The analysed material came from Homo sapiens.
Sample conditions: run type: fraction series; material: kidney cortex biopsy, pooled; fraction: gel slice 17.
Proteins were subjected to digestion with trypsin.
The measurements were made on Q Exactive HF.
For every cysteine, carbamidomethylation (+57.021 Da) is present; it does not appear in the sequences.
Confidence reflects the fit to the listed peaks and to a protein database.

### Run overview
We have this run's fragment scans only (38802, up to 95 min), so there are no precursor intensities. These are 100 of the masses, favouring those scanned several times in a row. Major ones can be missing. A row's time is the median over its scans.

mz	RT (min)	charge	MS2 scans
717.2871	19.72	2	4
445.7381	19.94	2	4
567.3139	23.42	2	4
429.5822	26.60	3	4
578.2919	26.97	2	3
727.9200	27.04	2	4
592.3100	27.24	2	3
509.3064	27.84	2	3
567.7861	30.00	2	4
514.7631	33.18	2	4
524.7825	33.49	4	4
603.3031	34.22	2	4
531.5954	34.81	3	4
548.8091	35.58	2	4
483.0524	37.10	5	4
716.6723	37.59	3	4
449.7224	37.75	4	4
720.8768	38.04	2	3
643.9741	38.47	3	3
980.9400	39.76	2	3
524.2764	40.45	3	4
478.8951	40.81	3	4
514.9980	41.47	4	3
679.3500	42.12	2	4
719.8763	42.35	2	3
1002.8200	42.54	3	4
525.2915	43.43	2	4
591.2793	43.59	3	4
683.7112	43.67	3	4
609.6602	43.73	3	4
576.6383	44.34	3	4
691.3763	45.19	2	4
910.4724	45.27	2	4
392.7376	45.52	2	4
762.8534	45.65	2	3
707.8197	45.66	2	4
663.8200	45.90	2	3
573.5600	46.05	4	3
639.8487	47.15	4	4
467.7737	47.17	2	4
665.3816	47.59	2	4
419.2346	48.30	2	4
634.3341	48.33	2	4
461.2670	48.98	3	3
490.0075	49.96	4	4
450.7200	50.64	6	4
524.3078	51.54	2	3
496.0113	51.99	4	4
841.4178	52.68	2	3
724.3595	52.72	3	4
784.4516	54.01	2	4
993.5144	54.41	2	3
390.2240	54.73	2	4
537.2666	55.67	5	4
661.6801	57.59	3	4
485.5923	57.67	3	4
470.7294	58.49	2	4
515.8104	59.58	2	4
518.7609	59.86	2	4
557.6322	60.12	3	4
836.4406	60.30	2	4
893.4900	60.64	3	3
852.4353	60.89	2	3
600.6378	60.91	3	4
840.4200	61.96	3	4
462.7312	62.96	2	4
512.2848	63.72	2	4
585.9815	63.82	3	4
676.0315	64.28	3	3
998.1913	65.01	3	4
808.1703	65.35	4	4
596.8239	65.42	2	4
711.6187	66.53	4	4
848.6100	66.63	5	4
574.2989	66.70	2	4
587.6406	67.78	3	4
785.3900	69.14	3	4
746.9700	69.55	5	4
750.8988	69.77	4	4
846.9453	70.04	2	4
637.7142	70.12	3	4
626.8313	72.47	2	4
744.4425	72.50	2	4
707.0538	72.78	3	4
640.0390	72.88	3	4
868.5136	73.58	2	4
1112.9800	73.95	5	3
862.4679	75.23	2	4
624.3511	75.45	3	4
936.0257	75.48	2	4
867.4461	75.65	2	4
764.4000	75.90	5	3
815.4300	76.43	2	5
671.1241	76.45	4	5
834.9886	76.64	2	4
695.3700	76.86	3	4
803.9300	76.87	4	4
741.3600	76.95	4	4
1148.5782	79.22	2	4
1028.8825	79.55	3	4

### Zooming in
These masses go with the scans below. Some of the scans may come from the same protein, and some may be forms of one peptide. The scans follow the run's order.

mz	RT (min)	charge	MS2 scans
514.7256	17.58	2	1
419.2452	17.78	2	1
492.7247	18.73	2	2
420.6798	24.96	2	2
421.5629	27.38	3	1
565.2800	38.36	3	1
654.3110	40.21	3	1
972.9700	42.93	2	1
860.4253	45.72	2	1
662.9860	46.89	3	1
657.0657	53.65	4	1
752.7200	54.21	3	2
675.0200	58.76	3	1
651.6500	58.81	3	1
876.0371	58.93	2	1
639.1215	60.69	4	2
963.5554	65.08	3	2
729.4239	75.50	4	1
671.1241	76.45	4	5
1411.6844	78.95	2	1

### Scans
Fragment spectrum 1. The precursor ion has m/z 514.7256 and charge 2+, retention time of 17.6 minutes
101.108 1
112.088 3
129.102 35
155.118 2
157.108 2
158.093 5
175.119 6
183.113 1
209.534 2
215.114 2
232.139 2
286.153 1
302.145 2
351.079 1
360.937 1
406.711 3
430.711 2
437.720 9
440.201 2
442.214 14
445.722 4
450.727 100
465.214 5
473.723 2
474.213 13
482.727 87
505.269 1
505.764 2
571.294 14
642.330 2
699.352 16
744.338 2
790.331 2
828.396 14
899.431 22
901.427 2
Peak annotations: 175.119 y1 | 232.139 y2 | 157.108 y1-H2O | 158.093 y1-NH3 | 215.114 y2-NH3 | 302.145 y3-NH3 | 790.331 b7-CH4SO | 482.727 precursor-CH4SO^2 | 112.088 Imm-R-NH3
Proposed peptide: RMM(ox)M(ox)QSGR, probability 35% / RM(ox)MM(ox)QSGR, probability 30% / RM(ox)M(ox)MQSGR, probability 25%
Protein: ADP/ATP translocase 2 (SLC25A5, P05141) (or a close relative)

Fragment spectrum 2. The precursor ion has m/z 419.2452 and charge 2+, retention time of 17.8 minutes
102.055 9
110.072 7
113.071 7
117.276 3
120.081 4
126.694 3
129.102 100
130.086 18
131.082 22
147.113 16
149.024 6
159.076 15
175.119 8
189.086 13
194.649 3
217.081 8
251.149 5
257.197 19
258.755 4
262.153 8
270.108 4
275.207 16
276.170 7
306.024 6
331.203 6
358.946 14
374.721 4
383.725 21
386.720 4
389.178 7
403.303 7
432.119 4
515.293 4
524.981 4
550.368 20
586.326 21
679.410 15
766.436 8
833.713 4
Peak annotations: 147.113 y1 | 275.207 y2 | 403.303 y3 | 550.368 y4 | 679.410 y5 | 766.436 y6 | 383.725 y6^2 | 159.076 b2 | 129.102 y1-H2O | 130.086 y1-NH3 | 257.197 y2-H2O | 331.203 y5-H2O^2 | 374.721 y6-H2O^2 | 270.108 b3-H2O | 131.082 a2 | 102.055 Imm-E | 120.081 Imm-F
Proposed peptide: ASEFKKK, probability 99%
Protein: Aquaporin-1 (AQP1, P29972)

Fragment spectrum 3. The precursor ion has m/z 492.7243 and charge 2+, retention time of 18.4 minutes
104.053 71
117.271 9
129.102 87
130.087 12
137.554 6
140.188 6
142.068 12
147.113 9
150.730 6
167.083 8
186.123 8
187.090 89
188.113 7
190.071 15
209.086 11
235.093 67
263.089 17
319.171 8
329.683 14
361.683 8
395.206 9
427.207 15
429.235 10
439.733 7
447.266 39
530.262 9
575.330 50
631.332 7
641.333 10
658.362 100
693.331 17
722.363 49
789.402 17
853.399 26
Peak annotations: 147.113 y1 | 447.266 y4 | 575.330 y5 | 722.363 y6 | 361.683 y6^2 | 853.399 y7 | 427.207 y7^2 | 263.089 b2 | 129.102 y1-H2O | 130.087 y1-NH3 | 658.362 y6-CH4SO | 329.683 y6-CH4SO^2 | 789.402 y7-CH4SO | 395.206 y7-CH4SO^2 | 235.093 a2 | 104.053 Imm-M
Proposed peptide: MMM(ox)QSGRK, probability 99%
Protein: ADP/ATP translocase 2 (SLC25A5, P05141) (or a close relative)

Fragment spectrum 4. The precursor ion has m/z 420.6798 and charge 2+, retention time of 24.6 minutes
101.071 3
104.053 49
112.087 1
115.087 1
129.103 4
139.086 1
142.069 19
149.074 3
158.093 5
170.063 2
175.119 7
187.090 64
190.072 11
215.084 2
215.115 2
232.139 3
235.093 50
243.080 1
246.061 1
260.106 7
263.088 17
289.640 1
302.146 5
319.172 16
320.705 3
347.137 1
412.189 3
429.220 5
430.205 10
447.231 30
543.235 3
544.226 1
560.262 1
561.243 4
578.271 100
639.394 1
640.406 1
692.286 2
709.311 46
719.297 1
Relative to scan 3, the neutral mass is about 144.09 Da lighter. Shared peaks include scan 3's b2. Moved by the same mass, divided by the ion's charge: that scan's y6 to 578.271 (y5 here), y6^2 to 289.640 (y5^2 here), y7 to 709.311 (y6 here).
Peak annotations: 175.119 y1 | 232.139 y2 | 319.172 y3 | 447.231 y4 | 578.271 y5 | 289.640 y5^2 | 709.311 y6 | 263.088 b2 | 158.093 y1-NH3 | 215.115 y2-NH3 | 302.146 y3-NH3 | 429.220 y4-H2O | 430.205 y4-NH3 | 560.262 y5-H2O | 561.243 y5-NH3 | 692.286 y6-NH3 | 235.093 a2 | 260.106 internal-MQ | 347.137 internal-MQS | 101.071 Imm-Q | 104.053 Imm-M | 112.087 Imm-R-NH3
Proposed peptide: MMMQSGR, probability 99%
Protein: ADP/ATP translocase 2 (SLC25A5, P05141) (or a close relative)

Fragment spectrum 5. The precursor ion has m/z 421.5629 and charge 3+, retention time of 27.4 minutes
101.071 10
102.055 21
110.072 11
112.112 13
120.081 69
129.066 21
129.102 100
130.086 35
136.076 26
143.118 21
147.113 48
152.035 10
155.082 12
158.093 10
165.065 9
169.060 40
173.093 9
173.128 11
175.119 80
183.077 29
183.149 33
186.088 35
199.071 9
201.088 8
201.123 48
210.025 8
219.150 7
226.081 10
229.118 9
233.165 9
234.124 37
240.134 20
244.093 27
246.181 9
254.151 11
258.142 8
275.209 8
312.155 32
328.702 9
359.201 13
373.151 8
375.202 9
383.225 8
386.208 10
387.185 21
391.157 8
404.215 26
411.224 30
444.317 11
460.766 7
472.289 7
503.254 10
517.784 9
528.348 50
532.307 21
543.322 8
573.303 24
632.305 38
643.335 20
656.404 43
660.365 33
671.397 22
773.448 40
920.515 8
Peak annotations: 147.113 y1 | 404.215 y3 | 532.307 y4 | 660.365 y5 | 773.448 y6 | 920.515 y7 | 460.766 y7^2 | 517.784 y8^2 | 229.118 b2 | 129.102 y1-H2O | 130.086 y1-NH3 | 258.142 y2-H2O | 386.208 y3-H2O | 387.185 y3-NH3 | 643.335 y5-NH3 | 573.303 y9-H2O^2 | 201.123 a2 | 373.151 internal-ENF-H2O | 375.202 internal-NFI | 391.157 internal-ENF | 101.071 Imm-Q | 102.055 Imm-E | 120.081 Imm-F
Proposed peptide: VENFIQKQEK, probability 99%
Protein: Phosphatidylinositol transfer protein beta isoform (PITPNB, P48739)

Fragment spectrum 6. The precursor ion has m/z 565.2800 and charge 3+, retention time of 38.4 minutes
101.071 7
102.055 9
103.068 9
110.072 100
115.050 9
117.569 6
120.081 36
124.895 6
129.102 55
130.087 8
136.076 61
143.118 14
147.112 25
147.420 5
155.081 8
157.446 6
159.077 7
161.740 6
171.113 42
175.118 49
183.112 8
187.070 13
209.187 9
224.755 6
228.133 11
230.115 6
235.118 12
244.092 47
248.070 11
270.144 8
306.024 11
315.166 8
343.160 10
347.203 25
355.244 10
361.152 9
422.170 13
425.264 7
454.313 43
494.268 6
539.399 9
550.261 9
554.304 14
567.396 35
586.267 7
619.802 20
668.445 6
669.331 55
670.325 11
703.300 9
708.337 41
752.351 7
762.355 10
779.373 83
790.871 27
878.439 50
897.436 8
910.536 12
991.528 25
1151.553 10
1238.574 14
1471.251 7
Peak annotations: 147.112 y1 | 422.170 y3 | 550.261 y4 | 708.337 y6 | 779.373 y7 | 878.439 y8 | 991.528 y9 | 1151.553 y10 | 1238.574 y11 | 619.802 y11^2 | 669.331 y12^2 | 762.355 y14^2 | 790.871 y15^2 | 171.113 b2 | 228.133 b3 | 703.300 b7 | 129.102 y1-H2O | 130.087 y1-NH3 | 897.436 b9-H2O | 143.118 a2 | 230.115 internal-AGT | 244.092 internal-GGE | 343.160 internal-GGEV | 361.152 internal-SCL | 102.055 Imm-E
Proposed peptide: LGGEVSCLVAGTKCDK, probability 99%
Protein: Electron transfer flavoprotein subunit alpha, mitochondrial (ETFA, P13804)
Likely interfering peptide: RVVVITQNIDELHR, charge 3, m/z 564.66; its peaks: 175.118 y1 | 355.244 b3 | 425.264 y3 | 454.313 b4 | 554.304 y4 | 567.396 b5 | 668.445 b6

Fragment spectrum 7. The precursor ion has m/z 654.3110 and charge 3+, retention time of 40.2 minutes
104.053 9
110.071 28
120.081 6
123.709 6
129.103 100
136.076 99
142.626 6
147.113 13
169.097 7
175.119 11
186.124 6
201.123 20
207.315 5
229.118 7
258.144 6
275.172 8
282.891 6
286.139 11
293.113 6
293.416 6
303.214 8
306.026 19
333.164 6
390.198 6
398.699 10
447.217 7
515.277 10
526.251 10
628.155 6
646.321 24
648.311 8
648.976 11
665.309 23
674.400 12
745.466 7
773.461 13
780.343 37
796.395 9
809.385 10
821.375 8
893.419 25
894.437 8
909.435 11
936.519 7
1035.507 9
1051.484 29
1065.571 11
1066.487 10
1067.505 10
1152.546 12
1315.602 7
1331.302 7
Peak annotations: 147.113 y1 | 303.214 y2 | 665.309 y4 | 333.164 y4^2 | 780.343 y5 | 893.419 y6 | 447.217 y6^2 | 1051.484 y8 | 526.251 y8^2 | 1152.546 y9 | 1315.602 y10 | 186.124 b2 | 515.277 b5 | 258.144 b5^2 | 646.321 b6 | 809.385 b7 | 129.103 y1-H2O | 169.097 b2-NH3 | 648.311 precursor-H2O^3 | 201.123 internal-DI-CO | 229.118 internal-DI | 104.053 Imm-M | 136.076 Imm-Y
Proposed peptide: KGTDIMYTGTLDCW(ox)RK, probability 90%
Protein: ADP/ATP translocase 2 (SLC25A5, P05141)

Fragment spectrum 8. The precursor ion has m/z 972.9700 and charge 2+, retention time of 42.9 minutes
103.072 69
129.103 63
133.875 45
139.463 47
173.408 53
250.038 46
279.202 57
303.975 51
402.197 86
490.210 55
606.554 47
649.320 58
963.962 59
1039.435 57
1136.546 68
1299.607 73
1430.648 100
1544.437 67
Against scan 7, the neutral mass is about 15.99 Da lighter. Moved by the same mass: scan 7's y4 to 649.320, y9 to 1136.546, y10 to 1299.607.
Peak annotations: 649.320 y4 | 1136.546 y9 | 1299.607 y10 | 1430.648 y11 | 402.197 b4 | 129.103 y1-H2O | 963.962 precursor-H2O^2
Proposed peptide: KGTDIMYTGTLDCWRK, probability 90%
Protein: ADP/ATP translocase 2 (SLC25A5, P05141)

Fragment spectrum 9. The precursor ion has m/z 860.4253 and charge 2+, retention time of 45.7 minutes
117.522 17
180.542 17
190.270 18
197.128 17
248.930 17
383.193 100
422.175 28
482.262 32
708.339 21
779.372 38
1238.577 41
Peak annotations: 422.175 y3 | 708.339 y6 | 779.372 y7 | 1238.577 y11 | 197.128 b2 | 383.193 b4 | 482.262 b5
Proposed peptide: (+26)-LGGEVSCLVAGTKCDK, probability 40%
Protein: Electron transfer flavoprotein subunit alpha, mitochondrial (ETFA, P13804), if the peptide is right

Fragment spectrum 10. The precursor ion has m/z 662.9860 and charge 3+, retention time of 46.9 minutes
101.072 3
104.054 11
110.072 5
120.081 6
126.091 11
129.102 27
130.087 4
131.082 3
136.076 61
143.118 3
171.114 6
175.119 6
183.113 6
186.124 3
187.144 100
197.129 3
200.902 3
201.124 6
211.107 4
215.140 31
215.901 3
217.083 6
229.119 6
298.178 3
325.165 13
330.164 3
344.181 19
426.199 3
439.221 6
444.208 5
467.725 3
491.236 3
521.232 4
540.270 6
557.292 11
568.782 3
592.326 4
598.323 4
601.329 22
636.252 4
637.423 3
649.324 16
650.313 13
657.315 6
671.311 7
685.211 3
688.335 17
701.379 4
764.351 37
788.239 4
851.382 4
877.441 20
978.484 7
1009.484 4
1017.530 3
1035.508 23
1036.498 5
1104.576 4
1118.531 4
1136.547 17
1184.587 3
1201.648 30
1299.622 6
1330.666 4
Compared with scan 8, this peptide measures about 42.01 Da heavier. Shared peaks include scan 8's y4, y9 and y10. Moved by the same mass: scan 8's b4 to 444.208.
Peak annotations: 649.324 y4 | 325.165 y4^2 | 764.351 y5 | 877.441 y6 | 439.221 y6^2 | 978.484 y7 | 1035.508 y8 | 1136.547 y9 | 568.782 y9^2 | 1299.622 y10 | 650.313 y10^2 | 171.114 b1 | 444.208 b4 | 557.292 b5 | 688.335 b6 | 851.382 b7 | 426.199 b7^2 | 1009.484 b9 | 129.102 y1-H2O | 130.087 y1-NH3 | 1118.531 y9-H2O | 211.107 b2-NH3 | 540.270 b5-NH3 | 671.311 b6-NH3 | 467.725 b8-H2O^2 | 143.118 a1 | 657.315 precursor-NH3^3 | 187.144 internal-TL-CO | 197.129 internal-TL-H2O | 201.124 internal-DI-CO | 215.140 internal-TL | 217.083 internal-TD | 229.119 internal-DI | 330.164 internal-TDI | 104.054 Imm-M | 136.076 Imm-Y
Proposed peptide: (ac)-KGTDIMYTGTLDCWRK, probability 85%
Protein: ADP/ATP translocase 2 (SLC25A5, P05141)

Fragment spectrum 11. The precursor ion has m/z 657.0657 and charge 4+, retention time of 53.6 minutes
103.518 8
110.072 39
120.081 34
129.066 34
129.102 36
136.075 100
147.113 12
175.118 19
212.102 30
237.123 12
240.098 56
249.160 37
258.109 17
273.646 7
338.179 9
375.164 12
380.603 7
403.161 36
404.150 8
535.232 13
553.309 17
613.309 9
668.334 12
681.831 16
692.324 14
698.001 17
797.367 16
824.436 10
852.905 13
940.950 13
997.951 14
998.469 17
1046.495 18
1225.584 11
Peak annotations: 175.118 y1 | 338.179 y2 | 553.309 y4 | 668.334 y5 | 797.367 y6 | 1225.584 y10 | 613.309 y10^2 | 681.831 y11^2 | 940.950 y15^2 | 997.951 y16^2 | 1046.495 y17^2 | 698.001 y17^3 | 258.109 b2 | 240.098 b2-H2O | 403.161 b3-H2O | 404.150 b3-NH3 | 692.324 b11-NH3^2 | 212.102 internal-PN | 110.072 Imm-H | 120.081 Imm-F | 136.075 Imm-Y
Proposed peptide: EQYIPNEEFLHSDLLEDSKYR, probability 99%
Protein: Arylamine N-acetyltransferase 1 (NAT1, P18440)

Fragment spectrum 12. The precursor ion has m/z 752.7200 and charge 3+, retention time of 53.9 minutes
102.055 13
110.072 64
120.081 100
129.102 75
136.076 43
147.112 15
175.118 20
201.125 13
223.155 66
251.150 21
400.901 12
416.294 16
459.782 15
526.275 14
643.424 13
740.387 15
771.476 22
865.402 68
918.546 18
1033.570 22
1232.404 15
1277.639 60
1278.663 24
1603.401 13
Peak annotations: 175.118 y1 | 416.294 y3 | 643.424 y5 | 771.476 y6 | 918.546 y7 | 459.782 y7^2 | 1033.570 y8 | 1277.639 y10 | 251.150 b2 | 865.402 b7 | 223.155 a2 | 102.055 Imm-E | 110.072 Imm-H | 120.081 Imm-F
Proposed peptide: HIEEENLIDEDFQNLKLR selected as M+1, probability 99%
Protein: Mucin-13 (MUC13, Q9H3R2)

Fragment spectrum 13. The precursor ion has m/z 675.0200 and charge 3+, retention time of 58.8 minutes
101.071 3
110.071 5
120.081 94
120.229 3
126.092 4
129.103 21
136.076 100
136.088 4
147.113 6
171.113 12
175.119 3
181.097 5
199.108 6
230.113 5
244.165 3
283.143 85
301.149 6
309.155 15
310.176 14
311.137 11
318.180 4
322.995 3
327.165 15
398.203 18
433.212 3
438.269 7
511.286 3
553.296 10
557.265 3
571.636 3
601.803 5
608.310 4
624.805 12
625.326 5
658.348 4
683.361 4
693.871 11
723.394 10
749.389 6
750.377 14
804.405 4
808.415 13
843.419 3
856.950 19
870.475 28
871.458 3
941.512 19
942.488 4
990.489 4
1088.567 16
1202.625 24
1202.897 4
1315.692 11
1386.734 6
Peak annotations: 147.113 y1 | 310.176 y2 | 438.269 y3 | 553.296 y4 | 723.394 y5 | 870.475 y6 | 941.512 y7 | 1088.567 y8 | 1202.625 y9 | 601.803 y9^2 | 1315.692 y10 | 658.348 y10^2 | 1386.734 y11 | 693.871 y11^2 | 808.415 y13^2 | 856.950 y14^2 | 571.636 y14^3 | 311.137 b2 | 129.103 y1-H2O | 749.389 y12-NH3^2 | 804.405 b7-NH3 | 283.143 a2 | 171.113 internal-PT-CO | 181.097 internal-PT-H2O | 199.108 internal-PT | 230.113 internal-TQ | 301.149 internal-TQA | 309.155 internal-PTQ-H2O | 318.180 internal-FK(ac) | 327.165 internal-PTQ | 398.203 internal-PTQA | 511.286 internal-PTQAL | 625.326 internal-PTQALN | 101.071 Imm-Q | 120.081 Imm-F | 126.092 Imm-K(ac)-NH3 | 136.076 Imm-Y
Proposed peptide: YFPTQALNFAFK(ac)DKYK, probability 90%
Protein: ADP/ATP translocase 2 (SLC25A5, P05141) (or a close relative)

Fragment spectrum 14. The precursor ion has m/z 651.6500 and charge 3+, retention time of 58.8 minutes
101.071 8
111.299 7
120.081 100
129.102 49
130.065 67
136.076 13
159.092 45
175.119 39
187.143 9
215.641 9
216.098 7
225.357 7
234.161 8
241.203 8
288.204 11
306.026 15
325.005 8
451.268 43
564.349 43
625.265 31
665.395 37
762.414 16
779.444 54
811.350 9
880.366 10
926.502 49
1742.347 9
Peak annotations: 175.119 y1 | 288.204 y2 | 451.268 y3 | 564.349 y4 | 665.395 y5 | 779.444 y6 | 926.502 y7 | 625.265 b5 | 811.350 b6 | 762.414 y6-NH3 | 880.366 b7-H2O | 216.098 internal-SQ | 101.071 Imm-Q | 120.081 Imm-F | 136.076 Imm-Y | 159.092 Imm-W
Proposed peptide: KMSYDWSQFNTLYLR selected as M+1, probability 95%
Protein: Complex I intermediate-associated protein 30, mitochondrial (NDUFAF1, Q9Y375)

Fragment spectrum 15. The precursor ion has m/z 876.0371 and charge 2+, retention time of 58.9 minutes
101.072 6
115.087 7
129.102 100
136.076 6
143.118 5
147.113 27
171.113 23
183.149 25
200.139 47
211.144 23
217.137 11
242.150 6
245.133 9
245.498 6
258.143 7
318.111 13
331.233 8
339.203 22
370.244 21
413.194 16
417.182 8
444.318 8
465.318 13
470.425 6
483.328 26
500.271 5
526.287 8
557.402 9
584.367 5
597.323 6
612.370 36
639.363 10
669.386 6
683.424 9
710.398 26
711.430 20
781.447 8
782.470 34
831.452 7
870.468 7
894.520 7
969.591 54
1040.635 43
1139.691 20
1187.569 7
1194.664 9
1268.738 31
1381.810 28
Peak annotations: 147.113 y1 | 331.233 y3 | 444.318 y4 | 557.402 y5 | 969.591 y9 | 1040.635 y10 | 1139.691 y11 | 1268.738 y12 | 1381.810 y13 | 171.113 b2 | 242.150 b3 | 370.244 b4 | 483.328 b5 | 612.370 b6 | 711.430 b7 | 782.470 b8 | 1194.664 b12 | 129.102 y1-H2O | 465.318 b5-H2O | 143.118 a2 | 183.149 internal-PI-CO | 200.139 internal-AK | 211.144 internal-PI | 526.287 internal-PISDI
Proposed peptide: VAAKLEVAPISDIIAIK, probability 99%
Protein: Electron transfer flavoprotein subunit alpha, mitochondrial (ETFA, P13804)

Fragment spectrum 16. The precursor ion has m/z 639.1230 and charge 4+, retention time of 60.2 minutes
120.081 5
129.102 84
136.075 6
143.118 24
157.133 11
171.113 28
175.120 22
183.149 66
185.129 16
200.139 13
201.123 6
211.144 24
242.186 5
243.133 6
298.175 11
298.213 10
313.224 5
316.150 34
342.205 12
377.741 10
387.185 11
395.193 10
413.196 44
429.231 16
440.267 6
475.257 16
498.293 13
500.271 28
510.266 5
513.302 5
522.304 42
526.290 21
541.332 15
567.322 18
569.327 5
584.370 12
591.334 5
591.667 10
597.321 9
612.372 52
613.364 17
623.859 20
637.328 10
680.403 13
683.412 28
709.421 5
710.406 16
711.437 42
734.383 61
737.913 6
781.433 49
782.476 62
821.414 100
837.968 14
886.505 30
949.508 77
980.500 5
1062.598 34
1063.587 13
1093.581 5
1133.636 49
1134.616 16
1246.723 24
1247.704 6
Compared with scan 15, the neutral mass is about 802.40 Da heavier. Recurring here: that scan's b2, b6, b7 and b8. Shifted by that mass: scan 15's y1 to 949.508 (y8 here), y3 to 1133.636 (y10 here), y4 to 1246.723 (y11 here).
Peak annotations: 175.120 y1 | 522.304 y4 | 637.328 y5 | 734.383 y6 | 821.414 y7 | 949.508 y8 | 475.257 y8^2 | 1062.598 y9 | 1133.636 y10 | 567.322 y10^2 | 1246.723 y11 | 623.859 y11^2 | 680.403 y12^2 | 737.913 y13^2 | 781.433 y14^2 | 837.968 y15^2 | 886.505 y16^2 | 591.334 y16^3 | 171.113 b2 | 612.372 b6 | 711.437 b7 | 782.476 b8 | 440.267 b9^2 | 298.175 b6-NH3^2 | 143.118 a2 | 157.133 internal-IA-CO | 183.149 internal-PI-CO | 185.129 internal-IA | 200.139 internal-AK | 201.123 internal-IS | 211.144 internal-PI | 242.186 internal-KL | 243.133 internal-LE | 298.213 internal-IIA | 313.224 internal-AKL | 316.150 internal-ISD | 342.205 internal-LEV | 429.231 internal-ISDI | 526.290 internal-PISDI | 120.081 Imm-F | 591.667 y16^3 iso1
Proposed peptide: VAAKLEVAPISDIIAIKSPDTFVR, probability 99%
Protein: Electron transfer flavoprotein subunit alpha, mitochondrial (ETFA, P13804)

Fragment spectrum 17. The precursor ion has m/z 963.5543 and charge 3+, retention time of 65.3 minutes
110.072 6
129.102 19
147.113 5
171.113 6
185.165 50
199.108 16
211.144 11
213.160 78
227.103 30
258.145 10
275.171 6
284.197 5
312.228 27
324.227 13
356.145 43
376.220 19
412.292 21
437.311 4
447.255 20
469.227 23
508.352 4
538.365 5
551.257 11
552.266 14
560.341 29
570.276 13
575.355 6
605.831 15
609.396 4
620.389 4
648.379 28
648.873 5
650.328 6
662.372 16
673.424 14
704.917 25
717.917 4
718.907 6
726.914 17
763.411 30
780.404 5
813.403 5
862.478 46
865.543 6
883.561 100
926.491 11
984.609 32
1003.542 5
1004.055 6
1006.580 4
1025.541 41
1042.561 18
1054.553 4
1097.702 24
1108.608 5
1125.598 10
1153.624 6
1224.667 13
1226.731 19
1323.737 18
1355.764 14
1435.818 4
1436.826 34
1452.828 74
Peak annotations: 147.113 y1 | 275.171 y2 | 376.220 y3 | 447.255 y4 | 560.341 y5 | 673.424 y6 | 883.561 y8 | 984.609 y9 | 1097.702 y10 | 1226.731 y11 | 1355.764 y12 | 1452.828 y13 | 726.914 y13^2 | 213.160 b2 | 312.228 b3 | 648.379 b6 | 763.411 b7 | 862.478 b8 | 1025.541 b9 | 1153.624 b10 | 605.831 b11^2 | 1323.737 b12 | 662.372 b12^2 | 1436.826 b13 | 718.907 b13^2 | 1003.542 b18^2 | 1108.608 b20^2 | 129.102 y1-H2O | 258.145 y2-NH3 | 865.543 y8-H2O | 1435.818 y13-NH3 | 717.917 y13-H2O^2 | 185.165 a2 | 620.389 a6 | 171.113 internal-VA | 199.108 internal-TP | 211.144 internal-LP | 227.103 internal-PE | 284.197 internal-LVA | 324.227 internal-LLP | 356.145 internal-PEE | 412.292 internal-KGLL | 437.311 internal-PLIL | 469.227 internal-LPEE | 508.352 internal-PLILA | 570.276 internal-PEELT | 609.396 internal-PLILAT | 110.072 Imm-H
Proposed peptide: VLVAQHDVYKGLLPEELTPLILATQK, probability 99%
Protein: Electron transfer flavoprotein subunit alpha, mitochondrial (ETFA, P13804)

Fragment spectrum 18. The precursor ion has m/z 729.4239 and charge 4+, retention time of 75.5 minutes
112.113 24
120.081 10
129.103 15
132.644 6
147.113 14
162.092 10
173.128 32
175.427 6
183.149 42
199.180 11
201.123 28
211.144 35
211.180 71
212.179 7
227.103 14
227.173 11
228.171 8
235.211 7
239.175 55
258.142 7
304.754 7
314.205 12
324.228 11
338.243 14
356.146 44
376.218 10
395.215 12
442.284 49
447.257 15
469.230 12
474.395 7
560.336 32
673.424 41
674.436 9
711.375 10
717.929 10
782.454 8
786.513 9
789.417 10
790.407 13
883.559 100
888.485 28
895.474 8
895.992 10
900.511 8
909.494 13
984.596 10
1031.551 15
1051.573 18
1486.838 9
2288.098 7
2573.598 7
Relative to scan 17, the neutral mass is about 26.03 Da heavier. Shared peaks include scan 17's y1, y3, y4, y5, y6, y8 and y9. Moved by the same mass: scan 17's b7 to 789.417, b8 to 888.485.
Peak annotations: 147.113 y1 | 376.218 y3 | 447.257 y4 | 560.336 y5 | 673.424 y6 | 786.513 y7 | 883.559 y8 | 442.284 y8^2 | 984.596 y9 | 239.175 b2 | 338.243 b3 | 789.417 b7 | 395.215 b7^2 | 888.485 b8 | 909.494 b16^2 | 129.103 y1-H2O | 258.142 y2-NH3 | 211.180 a2 | 183.149 internal-LP-CO | 199.180 internal-LL-CO | 211.144 internal-LP | 227.103 internal-PE | 227.173 internal-LL | 324.228 internal-LLP | 356.146 internal-PEE | 469.230 internal-LPEE
Proposed peptide: (+26)-VLVAQHDVYKGLLPEELTPLILATQK, probability 85%
Protein: Electron transfer flavoprotein subunit alpha, mitochondrial (ETFA, P13804)

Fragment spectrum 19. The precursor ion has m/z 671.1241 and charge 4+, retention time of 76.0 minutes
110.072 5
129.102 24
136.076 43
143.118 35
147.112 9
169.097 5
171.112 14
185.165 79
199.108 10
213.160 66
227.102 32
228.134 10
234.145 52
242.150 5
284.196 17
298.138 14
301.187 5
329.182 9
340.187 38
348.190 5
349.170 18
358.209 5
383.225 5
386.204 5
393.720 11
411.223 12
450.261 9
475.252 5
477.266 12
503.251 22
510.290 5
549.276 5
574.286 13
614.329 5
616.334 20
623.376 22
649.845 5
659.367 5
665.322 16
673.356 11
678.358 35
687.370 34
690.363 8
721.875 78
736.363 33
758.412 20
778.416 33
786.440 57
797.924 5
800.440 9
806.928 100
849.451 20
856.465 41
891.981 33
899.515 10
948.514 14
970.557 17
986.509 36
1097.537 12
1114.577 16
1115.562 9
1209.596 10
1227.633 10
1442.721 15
Peak annotations: 147.112 y1 | 234.145 y2 | 349.170 y3 | 477.266 y4 | 665.322 y6 | 736.363 y7 | 849.451 y8 | 986.509 y9 | 1114.577 y10 | 614.329 y11^2 | 649.845 y12^2 | 678.358 y13^2 | 1442.721 y14 | 721.875 y14^2 | 778.416 y15^2 | 806.928 y16^2 | 856.465 y17^2 | 891.981 y18^2 | 948.514 y19^2 | 213.160 b2 | 284.196 b3 | 510.290 b5 | 623.376 b6 | 786.440 b7 | 899.515 b8 | 970.557 b9 | 129.102 y1-H2O | 1097.537 y10-NH3 | 549.276 y10-NH3^2 | 797.924 y16-H2O^2 | 185.165 a2 | 143.118 internal-VA-CO | 169.097 internal-AP | 171.112 internal-VA | 199.108 internal-PE-CO | 227.102 internal-PE | 228.134 internal-AVG | 242.150 internal-IQ | 298.138 internal-APE | 329.182 internal-ISGA | 340.187 internal-PEL | 348.190 internal-YIA | 411.223 internal-APEL | 503.251 internal-PELY | 616.334 internal-PELYI | 687.370 internal-PELYIA | 110.072 Imm-H | 136.076 Imm-Y
Proposed peptide: IVAPELYIAVGISGAIQHLAGMKDSK, probability 99%
Protein: Electron transfer flavoprotein subunit alpha, mitochondrial (ETFA, P13804)

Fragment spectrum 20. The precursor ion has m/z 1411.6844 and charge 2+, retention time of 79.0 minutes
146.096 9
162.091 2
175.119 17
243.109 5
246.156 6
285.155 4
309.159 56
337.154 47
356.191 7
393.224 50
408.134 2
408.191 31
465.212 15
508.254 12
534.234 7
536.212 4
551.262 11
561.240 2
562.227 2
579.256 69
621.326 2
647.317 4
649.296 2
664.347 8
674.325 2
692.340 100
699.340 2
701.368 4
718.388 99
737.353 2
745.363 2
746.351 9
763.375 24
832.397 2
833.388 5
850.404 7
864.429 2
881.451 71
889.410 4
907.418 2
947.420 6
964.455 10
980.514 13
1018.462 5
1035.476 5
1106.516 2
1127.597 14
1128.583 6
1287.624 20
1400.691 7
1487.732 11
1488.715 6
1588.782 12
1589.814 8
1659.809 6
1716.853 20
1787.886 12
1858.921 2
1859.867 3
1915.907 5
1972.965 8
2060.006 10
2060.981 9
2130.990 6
Peak annotations: 175.119 y1 | 246.156 y2 | 393.224 y3 | 508.254 y4 | 621.326 y5 | 718.388 y6 | 881.451 y7 | 980.514 y8 | 1127.597 y9 | 1287.624 y10 | 1400.691 y11 | 1487.732 y12 | 1588.782 y13 | 1659.809 y14 | 1716.853 y15 | 1787.886 y16 | 1858.921 y17 | 1915.907 y18 | 1972.965 y19 | 2060.006 y20 | 2130.990 y21 | 337.154 b2 | 408.191 b3 | 465.212 b4 | 579.256 b5 | 692.340 b6 | 763.375 b7 | 850.404 b8 | 907.418 b9 | 964.455 b10 | 1035.476 b11 | 1106.516 b12 | 701.368 y6-NH3 | 864.429 y7-NH3 | 561.240 b5-H2O | 562.227 b5-NH3 | 674.325 b6-H2O | 745.363 b7-H2O | 746.351 b7-NH3 | 832.397 b8-H2O | 833.388 b8-NH3 | 889.410 b9-H2O | 947.420 b10-NH3 | 1018.462 b11-NH3 | 162.091 a1 | 309.159 a2 | 551.262 a5 | 664.347 a6 | 243.109 internal-AGN | 285.155 internal-GNL | 356.191 internal-AGNL
Proposed peptide: (+26)-YFAGNLASGGAAGATSLCFVYPLDFAR, probability 90%
Protein: ADP/ATP translocase 2 (SLC25A5, P05141) (or a close relative)

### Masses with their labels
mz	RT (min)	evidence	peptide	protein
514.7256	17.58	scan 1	RMM(ox)M(ox)QSGR (site uncertain)	SLC25A5 (or a close relative)
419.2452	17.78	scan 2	ASEFKKK	AQP1
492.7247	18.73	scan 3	MMM(ox)QSGRK	SLC25A5 (or a close relative)
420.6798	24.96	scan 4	MMMQSGR	SLC25A5 (or a close relative)
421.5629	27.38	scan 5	VENFIQKQEK	PITPNB
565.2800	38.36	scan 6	LGGEVSCLVAGTKCDK	ETFA
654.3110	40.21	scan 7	KGTDIMYTGTLDCW(ox)RK	SLC25A5
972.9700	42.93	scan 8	KGTDIMYTGTLDCWRK	SLC25A5
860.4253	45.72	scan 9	(+26)-LGGEVSCLVAGTKCDK (only a guess)	ETFA, if the peptide is right
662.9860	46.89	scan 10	(ac)-KGTDIMYTGTLDCWRK	SLC25A5
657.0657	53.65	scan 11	EQYIPNEEFLHSDLLEDSKYR	NAT1
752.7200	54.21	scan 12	HIEEENLIDEDFQNLKLR selected as M+1	MUC13
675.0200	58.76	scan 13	YFPTQALNFAFK(ac)DKYK	SLC25A5 (or a close relative)
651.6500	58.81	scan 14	KMSYDWSQFNTLYLR selected as M+1	NDUFAF1
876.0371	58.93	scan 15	VAAKLEVAPISDIIAIK	ETFA
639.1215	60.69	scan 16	VAAKLEVAPISDIIAIKSPDTFVR	ETFA
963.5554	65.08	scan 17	VLVAQHDVYKGLLPEELTPLILATQK	ETFA
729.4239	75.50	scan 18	(+26)-VLVAQHDVYKGLLPEELTPLILATQK	ETFA
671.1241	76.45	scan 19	IVAPELYIAVGISGAIQHLAGMKDSK	ETFA
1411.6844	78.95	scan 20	(+26)-YFAGNLASGGAAGATSLCFVYPLDFAR	SLC25A5 (or a close relative)

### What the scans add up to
- Scans 1, 3, 4, 7, 8, 10, 13 and 20: 6 peptides of ADP/ATP translocase 2 (SLC25A5, P05141). These scans cover residues 81-96, 112-138 and 237-260 of its 298 residues. 5 of the peptides could also come from a close relative.
- Scans 6, 15, 16, 17, 18 and 19: 5 peptides of Electron transfer flavoprotein subunit alpha, mitochondrial (ETFA, P13804). These scans cover residues 47-62, 76-101, 123-146 and 269-294 of its 333 residues. Scan 9 may belong here too.